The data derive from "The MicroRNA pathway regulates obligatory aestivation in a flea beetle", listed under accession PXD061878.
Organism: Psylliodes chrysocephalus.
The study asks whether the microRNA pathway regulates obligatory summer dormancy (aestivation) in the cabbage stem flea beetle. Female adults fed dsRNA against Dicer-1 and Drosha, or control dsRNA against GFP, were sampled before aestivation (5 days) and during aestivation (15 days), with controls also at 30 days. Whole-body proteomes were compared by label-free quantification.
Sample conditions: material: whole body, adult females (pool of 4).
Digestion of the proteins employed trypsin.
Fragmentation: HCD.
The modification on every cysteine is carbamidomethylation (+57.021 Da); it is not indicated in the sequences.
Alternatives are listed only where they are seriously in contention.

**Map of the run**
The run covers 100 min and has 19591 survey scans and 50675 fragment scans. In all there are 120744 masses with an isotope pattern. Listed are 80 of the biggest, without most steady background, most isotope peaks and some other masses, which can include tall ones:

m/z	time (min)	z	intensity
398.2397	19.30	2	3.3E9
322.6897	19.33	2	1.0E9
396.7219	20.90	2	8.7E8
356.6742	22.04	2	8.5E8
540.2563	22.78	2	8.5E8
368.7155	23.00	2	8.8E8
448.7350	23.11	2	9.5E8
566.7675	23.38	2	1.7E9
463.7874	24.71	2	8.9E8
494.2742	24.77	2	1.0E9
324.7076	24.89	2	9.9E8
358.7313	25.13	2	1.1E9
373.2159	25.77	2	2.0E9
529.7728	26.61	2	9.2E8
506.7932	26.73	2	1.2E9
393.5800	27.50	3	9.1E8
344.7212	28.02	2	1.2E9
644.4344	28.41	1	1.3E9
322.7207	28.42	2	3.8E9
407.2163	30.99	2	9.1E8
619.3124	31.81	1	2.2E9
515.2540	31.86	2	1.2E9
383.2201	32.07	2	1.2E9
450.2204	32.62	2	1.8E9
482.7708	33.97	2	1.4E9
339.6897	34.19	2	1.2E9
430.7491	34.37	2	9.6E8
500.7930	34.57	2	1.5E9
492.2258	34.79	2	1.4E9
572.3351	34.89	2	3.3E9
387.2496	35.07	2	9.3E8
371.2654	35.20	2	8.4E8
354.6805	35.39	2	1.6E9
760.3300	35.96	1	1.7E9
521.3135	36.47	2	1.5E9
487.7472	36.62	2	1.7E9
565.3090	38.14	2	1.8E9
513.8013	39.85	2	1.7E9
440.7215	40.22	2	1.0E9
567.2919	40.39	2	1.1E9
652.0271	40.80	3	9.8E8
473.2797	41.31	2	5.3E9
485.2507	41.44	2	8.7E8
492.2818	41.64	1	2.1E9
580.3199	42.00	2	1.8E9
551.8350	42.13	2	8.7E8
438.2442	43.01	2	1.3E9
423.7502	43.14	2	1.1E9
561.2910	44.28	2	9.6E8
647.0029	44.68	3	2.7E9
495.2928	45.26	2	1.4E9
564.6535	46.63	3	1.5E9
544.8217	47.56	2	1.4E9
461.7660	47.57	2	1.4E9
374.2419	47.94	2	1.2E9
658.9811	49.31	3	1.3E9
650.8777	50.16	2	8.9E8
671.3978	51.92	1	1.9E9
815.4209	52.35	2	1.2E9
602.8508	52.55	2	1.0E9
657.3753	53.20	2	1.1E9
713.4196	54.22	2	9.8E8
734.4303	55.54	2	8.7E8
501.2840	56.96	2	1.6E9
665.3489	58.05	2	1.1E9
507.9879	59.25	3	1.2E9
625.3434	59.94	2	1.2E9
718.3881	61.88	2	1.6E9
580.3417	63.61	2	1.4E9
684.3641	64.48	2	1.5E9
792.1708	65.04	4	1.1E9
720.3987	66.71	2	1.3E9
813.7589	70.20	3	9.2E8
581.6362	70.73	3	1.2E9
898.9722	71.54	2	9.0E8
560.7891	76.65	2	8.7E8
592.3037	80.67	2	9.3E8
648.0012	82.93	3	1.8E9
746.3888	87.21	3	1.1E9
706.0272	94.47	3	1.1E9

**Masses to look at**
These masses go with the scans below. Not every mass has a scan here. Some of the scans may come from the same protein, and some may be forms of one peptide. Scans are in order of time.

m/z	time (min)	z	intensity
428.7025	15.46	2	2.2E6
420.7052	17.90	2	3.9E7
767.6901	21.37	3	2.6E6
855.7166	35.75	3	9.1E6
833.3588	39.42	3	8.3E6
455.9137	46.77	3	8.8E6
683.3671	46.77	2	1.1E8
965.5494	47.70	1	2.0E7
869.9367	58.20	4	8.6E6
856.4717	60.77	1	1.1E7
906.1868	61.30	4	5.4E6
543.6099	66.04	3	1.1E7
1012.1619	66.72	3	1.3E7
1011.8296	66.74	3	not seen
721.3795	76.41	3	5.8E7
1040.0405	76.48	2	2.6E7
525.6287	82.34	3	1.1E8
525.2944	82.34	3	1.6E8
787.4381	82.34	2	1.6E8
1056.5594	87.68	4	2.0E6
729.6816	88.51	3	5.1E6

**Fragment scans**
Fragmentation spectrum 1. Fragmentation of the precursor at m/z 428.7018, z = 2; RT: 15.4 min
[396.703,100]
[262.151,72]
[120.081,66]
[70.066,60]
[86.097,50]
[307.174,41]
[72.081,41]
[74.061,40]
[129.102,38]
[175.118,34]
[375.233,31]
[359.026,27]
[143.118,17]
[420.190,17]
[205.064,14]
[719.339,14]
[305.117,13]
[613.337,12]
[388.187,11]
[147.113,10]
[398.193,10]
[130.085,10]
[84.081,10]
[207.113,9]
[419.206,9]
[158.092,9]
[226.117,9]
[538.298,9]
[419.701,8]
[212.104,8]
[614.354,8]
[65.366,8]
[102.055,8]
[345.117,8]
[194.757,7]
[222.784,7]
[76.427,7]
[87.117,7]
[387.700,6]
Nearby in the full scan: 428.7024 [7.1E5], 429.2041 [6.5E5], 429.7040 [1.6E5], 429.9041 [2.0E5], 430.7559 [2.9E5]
Candidates: {"M[Oxidation]GNYISR": "99%"}
From: Vitellogenin (PSYICH_LOCUS4159, A0A9P0GA57)
Peak assignments: imm L/I (86.097), y1-NH3 (158.092), y1 (175.118), b2 (205.064), y2 (262.151), y3 (375.233), precursor-CH4SO^2 (396.703), precursor-NH3^2 (420.190), y4 (538.298)

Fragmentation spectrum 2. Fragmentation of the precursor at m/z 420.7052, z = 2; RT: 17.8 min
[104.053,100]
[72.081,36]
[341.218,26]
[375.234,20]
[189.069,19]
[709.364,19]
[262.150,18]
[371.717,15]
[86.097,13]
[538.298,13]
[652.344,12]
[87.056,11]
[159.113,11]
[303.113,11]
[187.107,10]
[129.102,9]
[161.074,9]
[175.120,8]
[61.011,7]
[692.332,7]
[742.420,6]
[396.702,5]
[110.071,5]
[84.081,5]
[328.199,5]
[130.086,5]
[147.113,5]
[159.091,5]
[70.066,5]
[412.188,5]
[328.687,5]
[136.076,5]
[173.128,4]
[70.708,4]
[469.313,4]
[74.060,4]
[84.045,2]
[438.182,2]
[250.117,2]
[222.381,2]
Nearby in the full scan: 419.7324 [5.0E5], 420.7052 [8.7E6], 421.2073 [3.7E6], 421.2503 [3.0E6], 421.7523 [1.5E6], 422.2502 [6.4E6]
Against scan 1, this peptide measures about 15.99 Da lighter. Shared peaks include scan 1's y1, y2, y3 and y4. Shifted by that mass: scan 1's b2 to 189.069.
Candidates: {"MGNYISR": "99%"}
From: Vitellogenin (PSYICH_LOCUS4159, A0A9P0GA57)
Peak assignments: imm L/I (86.097), imm N (87.056), imm M (104.053), imm Y (136.076), a2 (161.074), y1 (175.120), b2 (189.069), y2 (262.150), b3 (303.113), y3 (375.234), precursor-NH3^2 (412.188), y4 (538.298), y5 (652.344), y6-NH3 (692.332), y6 (709.364)

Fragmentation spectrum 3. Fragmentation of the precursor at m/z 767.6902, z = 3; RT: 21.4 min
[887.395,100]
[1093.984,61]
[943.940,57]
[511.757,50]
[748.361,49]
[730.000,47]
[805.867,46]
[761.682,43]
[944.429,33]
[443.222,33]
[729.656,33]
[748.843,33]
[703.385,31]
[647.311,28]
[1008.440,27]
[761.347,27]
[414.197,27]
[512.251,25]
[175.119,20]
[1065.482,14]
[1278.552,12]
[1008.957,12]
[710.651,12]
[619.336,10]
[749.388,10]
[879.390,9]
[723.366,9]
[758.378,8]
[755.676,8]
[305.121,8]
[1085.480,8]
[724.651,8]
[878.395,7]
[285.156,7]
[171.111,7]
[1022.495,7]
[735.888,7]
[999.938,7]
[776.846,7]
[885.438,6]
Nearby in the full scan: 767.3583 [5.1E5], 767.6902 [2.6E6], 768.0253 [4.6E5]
Candidates: {"IGNELYDSDRDHHETTLER picked at isotope +1": "99%"}
From: Vitellogenin (PSYICH_LOCUS4159, A0A9P0GA57)
Peak assignments: b2 (171.111), y1 (175.119), b3 (285.156), b4 (414.197), y7^2 (443.222), y8^2 (511.757), y5 (619.336), y10^2 (647.311), y17^3 (710.651), y18^3 (729.656), y12^2 (748.361), precursor-H2O^3 (761.347), precursor-NH3^3 (761.682), b13^2 (776.846), y13^2 (805.867), y14-H2O^2 (878.395), y7 (885.438), y14^2 (887.395), y15^2 (943.940), y16-NH3^2 (999.938), y16^2 (1008.440), y8 (1022.495), y17^2 (1065.482), y18-NH3^2 (1085.480), y18^2 (1093.984), b11 (1278.552)

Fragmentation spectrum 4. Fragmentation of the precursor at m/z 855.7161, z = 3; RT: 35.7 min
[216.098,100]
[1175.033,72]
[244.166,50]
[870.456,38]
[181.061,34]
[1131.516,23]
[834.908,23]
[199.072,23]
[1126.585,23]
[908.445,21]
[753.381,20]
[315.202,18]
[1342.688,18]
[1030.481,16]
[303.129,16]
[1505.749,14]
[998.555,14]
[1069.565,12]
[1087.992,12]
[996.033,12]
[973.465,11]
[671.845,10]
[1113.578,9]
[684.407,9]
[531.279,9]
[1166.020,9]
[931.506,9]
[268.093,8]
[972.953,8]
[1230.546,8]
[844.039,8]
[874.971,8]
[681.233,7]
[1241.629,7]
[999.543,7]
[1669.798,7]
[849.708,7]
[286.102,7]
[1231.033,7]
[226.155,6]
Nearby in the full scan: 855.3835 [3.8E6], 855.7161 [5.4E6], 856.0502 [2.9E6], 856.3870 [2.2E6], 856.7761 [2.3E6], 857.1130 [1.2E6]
Candidates: {"SQSSDDEFYYTQDKPELSEAPK picked at isotope +1": "99%"}
From: Vitellogenin (PSYICH_LOCUS4159, A0A9P0GA57)
Peak assignments: b2-NH3 (199.072), b2 (216.098), y2-H2O (226.155), y2 (244.166), b3-NH3 (286.102), b3 (303.129), y3 (315.202), y5 (531.279), y12^2 (671.845), y13^2 (753.381), y14^2 (834.908), precursor-NH3^3 (849.708), y8 (870.456), y15^2 (908.445), y16^2 (972.953), y9 (998.555), y17^2 (1030.481), y18^2 (1087.992), y10 (1113.578), y19^2 (1131.516), y20-H2O^2 (1166.020), y20^2 (1175.033), y21-NH3^2 (1230.546), y11 (1241.629), y12 (1342.688), y13 (1505.749)

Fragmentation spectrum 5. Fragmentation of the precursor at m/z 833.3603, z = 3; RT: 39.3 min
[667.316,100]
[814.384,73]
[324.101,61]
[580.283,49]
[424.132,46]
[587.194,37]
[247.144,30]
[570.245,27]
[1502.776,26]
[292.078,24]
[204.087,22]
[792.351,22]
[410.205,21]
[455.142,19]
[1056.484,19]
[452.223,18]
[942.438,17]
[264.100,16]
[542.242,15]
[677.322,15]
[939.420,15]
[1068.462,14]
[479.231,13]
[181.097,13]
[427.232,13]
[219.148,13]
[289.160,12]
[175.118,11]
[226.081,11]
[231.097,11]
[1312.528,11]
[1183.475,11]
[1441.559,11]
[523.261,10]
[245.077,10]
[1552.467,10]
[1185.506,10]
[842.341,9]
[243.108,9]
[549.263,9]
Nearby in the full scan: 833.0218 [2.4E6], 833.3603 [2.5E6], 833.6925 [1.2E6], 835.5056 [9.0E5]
Candidates: {"KQEYQDFEDEENQFSGAYNR picked at isotope +1": "99%"}
From: Vitellogenin (PSYICH_LOCUS4159, A0A9P0GA57)
Peak assignments: y1 (175.118), NQ internal (243.108), ED internal (245.077), y2 (289.160), y3 (452.223), y4 (523.261), b4 (549.263), y5 (580.283), y6 (667.316), b5 (677.322), b6 (792.351), y7 (814.384), b13^2 (842.341), b7 (939.420), y8 (942.438), y9 (1056.484), b8 (1068.462), b9 (1183.475), b10 (1312.528), b11 (1441.559)

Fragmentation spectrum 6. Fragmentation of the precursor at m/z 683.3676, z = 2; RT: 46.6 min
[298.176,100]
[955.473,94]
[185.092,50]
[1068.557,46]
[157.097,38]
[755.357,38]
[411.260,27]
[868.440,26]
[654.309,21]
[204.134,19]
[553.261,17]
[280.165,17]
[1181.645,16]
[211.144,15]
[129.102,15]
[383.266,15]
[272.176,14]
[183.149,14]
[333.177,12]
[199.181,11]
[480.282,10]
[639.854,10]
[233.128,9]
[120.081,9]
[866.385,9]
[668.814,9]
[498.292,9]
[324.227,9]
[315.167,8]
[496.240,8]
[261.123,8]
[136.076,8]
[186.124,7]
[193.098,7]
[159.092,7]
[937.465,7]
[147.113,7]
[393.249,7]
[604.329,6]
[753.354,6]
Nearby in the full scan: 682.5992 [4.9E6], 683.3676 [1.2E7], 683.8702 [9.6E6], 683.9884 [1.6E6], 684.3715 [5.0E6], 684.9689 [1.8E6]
Candidates: {"SPLLSLTTGYEGK": "99%"}
From: Vitellogenin (PSYICH_LOCUS4159, A0A9P0GA57)
Peak assignments: y1-H2O (129.102), imm Y (136.076), y1 (147.113), a2 (157.097), PL-CO internal (183.149), b2 (185.092), y2-H2O (186.124), y2 (204.134), PL internal (211.144), b3-H2O (280.165), b3 (298.176), y3-H2O (315.167), PLL internal (324.227), y3 (333.177), a4 (383.266), b4-H2O (393.249), b4 (411.260), b5-H2O (480.282), y4 (496.240), b5 (498.292), y5 (553.261), y12^2 (639.854), y6 (654.309), y7 (755.357), y8 (868.440), y9-H2O (937.465), y9 (955.473), y10 (1068.557), y11 (1181.645)

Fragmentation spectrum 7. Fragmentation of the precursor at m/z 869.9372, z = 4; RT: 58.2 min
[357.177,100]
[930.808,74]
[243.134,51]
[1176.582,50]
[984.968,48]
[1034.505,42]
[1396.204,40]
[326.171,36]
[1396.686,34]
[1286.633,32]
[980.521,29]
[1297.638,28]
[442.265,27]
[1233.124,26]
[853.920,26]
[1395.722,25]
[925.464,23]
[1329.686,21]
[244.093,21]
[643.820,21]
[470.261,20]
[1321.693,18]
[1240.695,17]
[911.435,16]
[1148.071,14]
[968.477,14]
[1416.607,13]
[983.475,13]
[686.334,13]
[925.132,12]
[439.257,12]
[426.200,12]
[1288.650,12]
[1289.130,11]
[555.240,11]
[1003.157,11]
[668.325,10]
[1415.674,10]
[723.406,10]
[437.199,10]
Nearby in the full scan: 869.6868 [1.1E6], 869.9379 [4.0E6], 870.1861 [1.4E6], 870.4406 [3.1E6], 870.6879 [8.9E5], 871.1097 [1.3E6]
Candidates: {"IENISEPVELGNLVFDYKEPNEQNDKVQSK picked at isotope +1": "90%"}
From: Vitellogenin (PSYICH_LOCUS4159, A0A9P0GA57)
Peak assignments: b2 (243.134), EN internal (244.093), EPV internal (326.171), b3 (357.177), PVEL internal (439.257), a4 (442.265), b4 (470.261), y11^2 (643.820), b6-H2O (668.325), b6 (686.334), y14^2 (853.920), y15^2 (911.435), y24^3 (930.808), y16^2 (984.968), y17^2 (1034.505), y19^2 (1148.071), y20^2 (1176.582), y21^2 (1233.124), y11 (1286.633), y22-NH3^2 (1289.130), y22^2 (1297.638), y12 (1415.674)

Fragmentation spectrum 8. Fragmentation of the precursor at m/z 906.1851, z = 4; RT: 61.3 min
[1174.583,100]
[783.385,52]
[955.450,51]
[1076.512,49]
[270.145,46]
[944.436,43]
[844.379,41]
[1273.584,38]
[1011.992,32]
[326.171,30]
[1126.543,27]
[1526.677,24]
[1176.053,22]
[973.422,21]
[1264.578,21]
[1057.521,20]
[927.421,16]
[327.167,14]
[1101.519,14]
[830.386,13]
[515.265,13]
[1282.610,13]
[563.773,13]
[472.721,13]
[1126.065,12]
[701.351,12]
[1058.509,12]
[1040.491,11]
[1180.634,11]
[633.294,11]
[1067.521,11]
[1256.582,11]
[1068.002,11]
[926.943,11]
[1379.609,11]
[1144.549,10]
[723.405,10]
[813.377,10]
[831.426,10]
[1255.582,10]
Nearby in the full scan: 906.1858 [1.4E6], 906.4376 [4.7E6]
Candidates: {"SQDEKIENISEPVELGNLVFDYKEPNEQNDK picked at isotope +1": "99%"}
From: Vitellogenin (PSYICH_LOCUS4159, A0A9P0GA57)
Peak assignments: EPV internal (326.171), b8^2 (472.721), b10-H2O^2 (563.773), b6 (701.351), y20^3 (783.385), y13^2 (813.377), b7 (830.386), y7 (844.379), y15^2 (926.943), b8 (944.436), y16^2 (955.450), y8 (973.422), y17^2 (1011.992), b9-NH3 (1040.491), b9 (1057.521), y18-H2O^2 (1067.521), y18-NH3^2 (1068.002), y18^2 (1076.512), y9 (1101.519), b10-H2O (1126.543), b10 (1144.549), y20^2 (1174.583), b11-H2O (1255.582), b11-H2O 13C (1256.582), y10 (1264.578), b11 (1273.584), y22^2 (1282.610), y11 (1379.609), y12 (1526.677)

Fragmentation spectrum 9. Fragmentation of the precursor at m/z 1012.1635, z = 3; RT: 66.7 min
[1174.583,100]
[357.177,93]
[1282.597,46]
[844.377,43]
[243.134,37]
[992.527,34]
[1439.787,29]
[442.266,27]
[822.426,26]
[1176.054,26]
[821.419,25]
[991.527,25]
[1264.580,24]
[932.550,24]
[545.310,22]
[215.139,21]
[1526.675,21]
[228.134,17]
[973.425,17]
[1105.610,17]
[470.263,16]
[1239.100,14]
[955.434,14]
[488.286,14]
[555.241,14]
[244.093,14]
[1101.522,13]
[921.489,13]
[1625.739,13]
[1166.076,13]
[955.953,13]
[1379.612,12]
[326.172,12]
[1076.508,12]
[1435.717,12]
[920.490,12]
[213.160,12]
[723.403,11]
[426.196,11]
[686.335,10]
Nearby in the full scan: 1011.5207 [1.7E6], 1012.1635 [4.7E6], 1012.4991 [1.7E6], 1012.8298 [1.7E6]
Candidates: {"IENISEPVELGNLVFDYKEPNEQNDK picked at isotope +1": "99%"}
From: Vitellogenin (PSYICH_LOCUS4159, A0A9P0GA57)
Peak assignments: LV internal (213.160), a2 (215.139), NI internal (228.134), b2 (243.134), EN internal (244.093), EPV internal (326.172), b3 (357.177), a4 (442.266), b4 (470.263), b6 (686.335), y7 (844.377), y16^2 (955.434), y8 (973.425), y18^2 (1076.508), y9 (1101.522), y20-NH3^2 (1166.076), y20^2 (1174.583), y21^2 (1239.100), y10 (1264.580), y22^2 (1282.597), y11 (1379.612), y12 (1526.675), y13 (1625.739)

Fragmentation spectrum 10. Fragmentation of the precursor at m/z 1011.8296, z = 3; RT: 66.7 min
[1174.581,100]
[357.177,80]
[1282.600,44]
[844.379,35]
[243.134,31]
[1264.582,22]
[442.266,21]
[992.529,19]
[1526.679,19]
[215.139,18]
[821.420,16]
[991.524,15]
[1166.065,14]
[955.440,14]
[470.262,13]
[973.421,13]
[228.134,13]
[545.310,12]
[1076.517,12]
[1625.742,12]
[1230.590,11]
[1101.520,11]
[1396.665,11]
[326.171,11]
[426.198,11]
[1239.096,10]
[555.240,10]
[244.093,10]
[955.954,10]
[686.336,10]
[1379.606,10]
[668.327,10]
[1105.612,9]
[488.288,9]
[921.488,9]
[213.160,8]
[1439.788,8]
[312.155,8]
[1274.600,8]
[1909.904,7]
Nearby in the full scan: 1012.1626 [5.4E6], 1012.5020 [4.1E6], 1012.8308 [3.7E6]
Candidates: {"IENISEPVELGNLVFDYKEPNEQNDK": "99%"}
From: Vitellogenin (PSYICH_LOCUS4159, A0A9P0GA57)
Peak assignments: LV internal (213.160), a2 (215.139), NI internal (228.134), b2 (243.134), EN internal (244.093), EPV internal (326.171), b3 (357.177), a4 (442.266), b4 (470.262), b6-H2O (668.327), b6 (686.336), y7 (844.379), y16^2 (955.440), y8 (973.421), y18^2 (1076.517), y9 (1101.520), y20-NH3^2 (1166.065), y20^2 (1174.581), y21-NH3^2 (1230.590), y21^2 (1239.096), y10 (1264.582), y22^2 (1282.600), y11 (1379.606), y12 (1526.679), y13 (1625.742), y16 (1909.904)

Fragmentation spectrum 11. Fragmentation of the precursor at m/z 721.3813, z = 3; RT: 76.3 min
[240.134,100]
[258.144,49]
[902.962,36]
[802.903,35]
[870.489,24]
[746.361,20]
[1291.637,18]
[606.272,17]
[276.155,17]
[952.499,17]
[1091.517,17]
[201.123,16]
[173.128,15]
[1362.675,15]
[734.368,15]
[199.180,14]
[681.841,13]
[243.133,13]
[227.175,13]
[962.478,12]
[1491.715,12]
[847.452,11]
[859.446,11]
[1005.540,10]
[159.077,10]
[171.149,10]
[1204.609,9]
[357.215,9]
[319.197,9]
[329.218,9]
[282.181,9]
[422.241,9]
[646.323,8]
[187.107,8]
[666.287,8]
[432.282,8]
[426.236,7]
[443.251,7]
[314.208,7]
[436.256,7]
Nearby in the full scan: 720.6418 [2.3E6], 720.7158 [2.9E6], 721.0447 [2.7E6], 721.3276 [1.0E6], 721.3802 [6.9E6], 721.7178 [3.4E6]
Candidates: {"ASVVSIIEASLEDIKSQDEK picked at isotope +1": "99%"}
From: Vitellogenin (PSYICH_LOCUS4159, A0A9P0GA57)
Peak assignments: b2 (159.077), SI-CO internal (173.128), SV internal (187.107), II-CO internal (199.180), SI internal (201.123), II internal (227.175), b3-H2O (240.134), IE internal (243.133), b3 (258.144), y2 (276.155), SII internal (314.208), a4 (329.218), b4 (357.215), b5-H2O (426.236), SIIE internal (443.251), y5 (606.272), y11^2 (646.323), y12^2 (681.841), y6 (734.368), y13^2 (746.361), y14^2 (802.903), y7 (847.452), y15^2 (859.446), b9 (870.489), y16^2 (902.962), y17^2 (952.499), y8 (962.478), y9 (1091.517), y10 (1204.609), y11 (1291.637), y12 (1362.675), y13 (1491.715)

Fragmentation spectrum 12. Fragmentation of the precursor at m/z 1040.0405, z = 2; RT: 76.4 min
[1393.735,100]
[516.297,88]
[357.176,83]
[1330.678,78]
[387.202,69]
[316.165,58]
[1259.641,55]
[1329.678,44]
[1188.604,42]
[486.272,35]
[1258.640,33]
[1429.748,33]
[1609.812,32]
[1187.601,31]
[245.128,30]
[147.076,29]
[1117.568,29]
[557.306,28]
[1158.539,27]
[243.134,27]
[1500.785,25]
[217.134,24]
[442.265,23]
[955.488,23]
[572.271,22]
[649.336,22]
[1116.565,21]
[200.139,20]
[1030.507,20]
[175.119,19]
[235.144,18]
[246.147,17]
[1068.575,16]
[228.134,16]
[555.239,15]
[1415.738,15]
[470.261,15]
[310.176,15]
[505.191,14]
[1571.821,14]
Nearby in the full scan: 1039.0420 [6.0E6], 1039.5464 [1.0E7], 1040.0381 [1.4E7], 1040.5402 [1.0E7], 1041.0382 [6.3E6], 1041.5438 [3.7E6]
Compared with scan 10, the neutral mass is about 954.40 Da lighter. The peaks in common include scan 10's b2, b3 and b4. Shifted by that mass: that scan's y10 to 310.176 (y2 here), y12 to 572.271 (y4 here), y16 to 955.488 (y8 here).
Candidates: {"IENISEPVELGNLVFDYK": "90%"}
From: Vitellogenin (PSYICH_LOCUS4159, A0A9P0GA57)
Peak assignments: b2 (243.134), y2 (310.176), b3 (357.176), a4 (442.265), b4 (470.261), y4 (572.271), y8 (955.488), y9 (1068.575), y12 (1393.735), y14 (1609.812)

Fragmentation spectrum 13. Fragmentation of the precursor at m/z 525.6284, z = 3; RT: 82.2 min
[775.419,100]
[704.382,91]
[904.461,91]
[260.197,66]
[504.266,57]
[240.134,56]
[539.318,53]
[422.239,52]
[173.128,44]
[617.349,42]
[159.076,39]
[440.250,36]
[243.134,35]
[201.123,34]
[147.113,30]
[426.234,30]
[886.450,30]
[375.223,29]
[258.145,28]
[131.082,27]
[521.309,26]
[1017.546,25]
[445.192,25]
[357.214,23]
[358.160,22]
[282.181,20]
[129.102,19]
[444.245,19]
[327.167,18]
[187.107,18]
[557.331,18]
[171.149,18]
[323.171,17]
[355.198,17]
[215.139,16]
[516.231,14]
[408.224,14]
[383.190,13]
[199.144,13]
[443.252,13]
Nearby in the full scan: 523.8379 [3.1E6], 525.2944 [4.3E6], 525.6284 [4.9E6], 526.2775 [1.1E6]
Candidates: {"ASVVSIIEASLEDIK picked at isotope +1": "99%"}
From: Vitellogenin (PSYICH_LOCUS4159, A0A9P0GA57)
Peak assignments: y1-H2O (129.102), a2 (131.082), y1 (147.113), b2 (159.076), VV-CO internal (171.149), SI-CO internal (173.128), SV internal (187.107), VV internal (199.144), SI internal (201.123), IE-CO internal (215.139), b3-H2O (240.134), IE internal (243.134), b3 (258.145), y2 (260.197), b4 (357.214), LED internal (358.160), y3 (375.223), b5-H2O (426.234), SIIE internal (443.252), b5 (444.245), SLED internal (445.192), y4 (504.266), b6-H2O (539.318), b6 (557.331), y5 (617.349), y6 (704.382), y7 (775.419), y8-H2O (886.450), y8 (904.461), y9 (1017.546)

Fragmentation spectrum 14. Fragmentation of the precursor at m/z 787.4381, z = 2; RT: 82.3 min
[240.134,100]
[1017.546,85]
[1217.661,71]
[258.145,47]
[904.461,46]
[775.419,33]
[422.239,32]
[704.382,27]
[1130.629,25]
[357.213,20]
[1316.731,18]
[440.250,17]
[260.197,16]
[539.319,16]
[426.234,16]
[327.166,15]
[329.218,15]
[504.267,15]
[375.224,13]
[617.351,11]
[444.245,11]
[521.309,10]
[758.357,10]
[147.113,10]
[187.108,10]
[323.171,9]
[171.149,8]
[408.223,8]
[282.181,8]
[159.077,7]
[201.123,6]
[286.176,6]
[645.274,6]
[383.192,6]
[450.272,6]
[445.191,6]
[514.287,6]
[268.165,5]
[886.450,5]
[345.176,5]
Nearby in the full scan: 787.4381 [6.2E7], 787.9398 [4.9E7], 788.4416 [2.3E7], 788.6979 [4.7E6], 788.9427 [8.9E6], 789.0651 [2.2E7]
Candidates: {"ASVVSIIEASLEDIK": "99%"}
From: Vitellogenin (PSYICH_LOCUS4159, A0A9P0GA57)
Peak assignments: y1 (147.113), b2 (159.077), SV internal (187.108), SI internal (201.123), b3-H2O (240.134), b3 (258.145), y2 (260.197), SVV-H2O internal (268.165), SVV internal (286.176), a4 (329.218), b4 (357.213), y3 (375.224), b5-H2O (426.234), b5 (444.245), SLED internal (445.191), y4 (504.267), b6-H2O (539.319), y5 (617.351), y6 (704.382), y7 (775.419), y8-H2O (886.450), y8 (904.461), y9 (1017.546), y10 (1130.629), y11 (1217.661), y12 (1316.731)

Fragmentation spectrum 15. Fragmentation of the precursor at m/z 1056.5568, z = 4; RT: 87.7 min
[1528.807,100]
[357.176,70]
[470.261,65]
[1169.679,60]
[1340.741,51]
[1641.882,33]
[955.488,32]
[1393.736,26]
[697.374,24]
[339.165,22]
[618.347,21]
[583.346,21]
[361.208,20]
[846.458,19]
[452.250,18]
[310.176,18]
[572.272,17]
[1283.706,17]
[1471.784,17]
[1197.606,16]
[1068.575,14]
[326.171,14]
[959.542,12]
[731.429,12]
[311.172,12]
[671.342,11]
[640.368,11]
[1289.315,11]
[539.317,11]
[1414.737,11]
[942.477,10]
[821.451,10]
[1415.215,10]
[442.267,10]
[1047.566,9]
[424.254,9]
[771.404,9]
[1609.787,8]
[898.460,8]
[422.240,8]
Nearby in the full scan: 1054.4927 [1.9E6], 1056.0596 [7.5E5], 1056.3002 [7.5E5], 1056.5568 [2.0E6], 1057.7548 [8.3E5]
Candidates: {"ASVVSIIEASLEDIKSQDEKIENISEPVELGNLVFDYK picked at isotope +2": "50%", "ASVVSIIEASLEDIKSQDEKIEN[Deamidated]ISEPVELGNLVFDYK picked at isotope +1": "5%"}
From: Vitellogenin (PSYICH_LOCUS4159, A0A9P0GA57), if the peptide is right
Peak assignments (top candidate): y2 (310.176), EPV internal (326.171), IEN-H2O internal (339.165), IEN internal (357.176), IENI internal (470.261), b6-H2O (539.317), y4 (572.272), y5 (671.342), y12^2 (697.374), y7 (898.460), y8 (955.488), y9 (1068.575), y10 (1197.606), y12 (1393.736), b26^2 (1414.737), y14 (1609.787)

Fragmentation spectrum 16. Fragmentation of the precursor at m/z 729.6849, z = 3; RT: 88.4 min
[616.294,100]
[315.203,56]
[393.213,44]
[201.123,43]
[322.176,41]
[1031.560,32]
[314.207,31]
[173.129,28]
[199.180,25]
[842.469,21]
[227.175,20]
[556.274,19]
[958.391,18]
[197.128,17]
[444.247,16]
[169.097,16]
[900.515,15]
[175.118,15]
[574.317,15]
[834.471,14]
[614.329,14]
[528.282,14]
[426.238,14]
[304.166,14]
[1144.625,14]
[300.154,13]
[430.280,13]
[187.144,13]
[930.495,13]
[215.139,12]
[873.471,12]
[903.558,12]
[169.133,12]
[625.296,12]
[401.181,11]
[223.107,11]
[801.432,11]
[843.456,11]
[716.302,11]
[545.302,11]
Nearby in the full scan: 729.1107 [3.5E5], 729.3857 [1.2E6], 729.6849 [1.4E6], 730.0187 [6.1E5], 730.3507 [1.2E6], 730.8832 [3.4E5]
Candidates: {"[Gln->pyro-Glu]-QLPAYSYGFGDYLLGDEPAK": "90%"}
From: Vitellogenin (PSYICH_LOCUS4159, A0A9P0GA57)
Peak assignments: PA internal (169.097), a2 (197.128), LL-CO internal (199.180), y2-NH3 (201.123), LL internal (227.175), b3-H2O (304.166), y3 (315.203), b3 (322.176), b4 (393.213), y4-H2O (426.238), y4 (444.247), a5 (528.282), b5 (556.274), y6 (616.294), b6-H2O (625.296), y8 (842.469)

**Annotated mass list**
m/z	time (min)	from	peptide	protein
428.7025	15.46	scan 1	M[Oxidation]GNYISR	Vitellogenin (A0A9P0GA57)
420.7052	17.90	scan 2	MGNYISR	Vitellogenin (A0A9P0GA57)
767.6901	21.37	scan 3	IGNELYDSDRDHHETTLER picked at isotope +1	Vitellogenin (A0A9P0GA57)
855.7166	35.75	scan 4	SQSSDDEFYYTQDKPELSEAPK picked at isotope +1	Vitellogenin (A0A9P0GA57)
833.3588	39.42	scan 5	KQEYQDFEDEENQFSGAYNR picked at isotope +1	Vitellogenin (A0A9P0GA57)
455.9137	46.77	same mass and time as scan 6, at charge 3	SPLLSLTTGYEGK	Vitellogenin (A0A9P0GA57)
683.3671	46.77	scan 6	SPLLSLTTGYEGK	Vitellogenin (A0A9P0GA57)
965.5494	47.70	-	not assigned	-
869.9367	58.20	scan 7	IENISEPVELGNLVFDYKEPNEQNDKVQSK picked at isotope +1	Vitellogenin (A0A9P0GA57)
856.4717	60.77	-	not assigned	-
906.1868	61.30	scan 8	SQDEKIENISEPVELGNLVFDYKEPNEQNDK picked at isotope +1	Vitellogenin (A0A9P0GA57)
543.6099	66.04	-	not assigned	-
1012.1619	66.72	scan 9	IENISEPVELGNLVFDYKEPNEQNDK picked at isotope +1	Vitellogenin (A0A9P0GA57)
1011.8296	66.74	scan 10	IENISEPVELGNLVFDYKEPNEQNDK	Vitellogenin (A0A9P0GA57)
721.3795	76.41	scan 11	ASVVSIIEASLEDIKSQDEK picked at isotope +1	Vitellogenin (A0A9P0GA57)
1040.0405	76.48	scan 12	IENISEPVELGNLVFDYK	Vitellogenin (A0A9P0GA57)
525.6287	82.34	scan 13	ASVVSIIEASLEDIK picked at isotope +1	Vitellogenin (A0A9P0GA57)
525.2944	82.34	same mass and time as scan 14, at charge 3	ASVVSIIEASLEDIK	Vitellogenin (A0A9P0GA57)
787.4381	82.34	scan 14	ASVVSIIEASLEDIK	Vitellogenin (A0A9P0GA57)
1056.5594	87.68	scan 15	ASVVSIIEASLEDIKSQDEKIENISEPVELGNLVFDYK picked at isotope +2 (uncertain)	Vitellogenin (A0A9P0GA57), if the peptide is right
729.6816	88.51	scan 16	[Gln->pyro-Glu]-QLPAYSYGFGDYLLGDEPAK	Vitellogenin (A0A9P0GA57)

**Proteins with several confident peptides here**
- Scans 1, 2, 3, 4, 5, 6, 7, 8, 9, 10, 11, 12, 13, 14 and 16: 12 peptides of Vitellogenin (PSYICH_LOCUS4159, A0A9P0GA57). These scans cover residues 225-244, 247-253, 291-340, 346-365, 378-412 and 431-449 of its 1802 residues. Scan 15 may belong here too.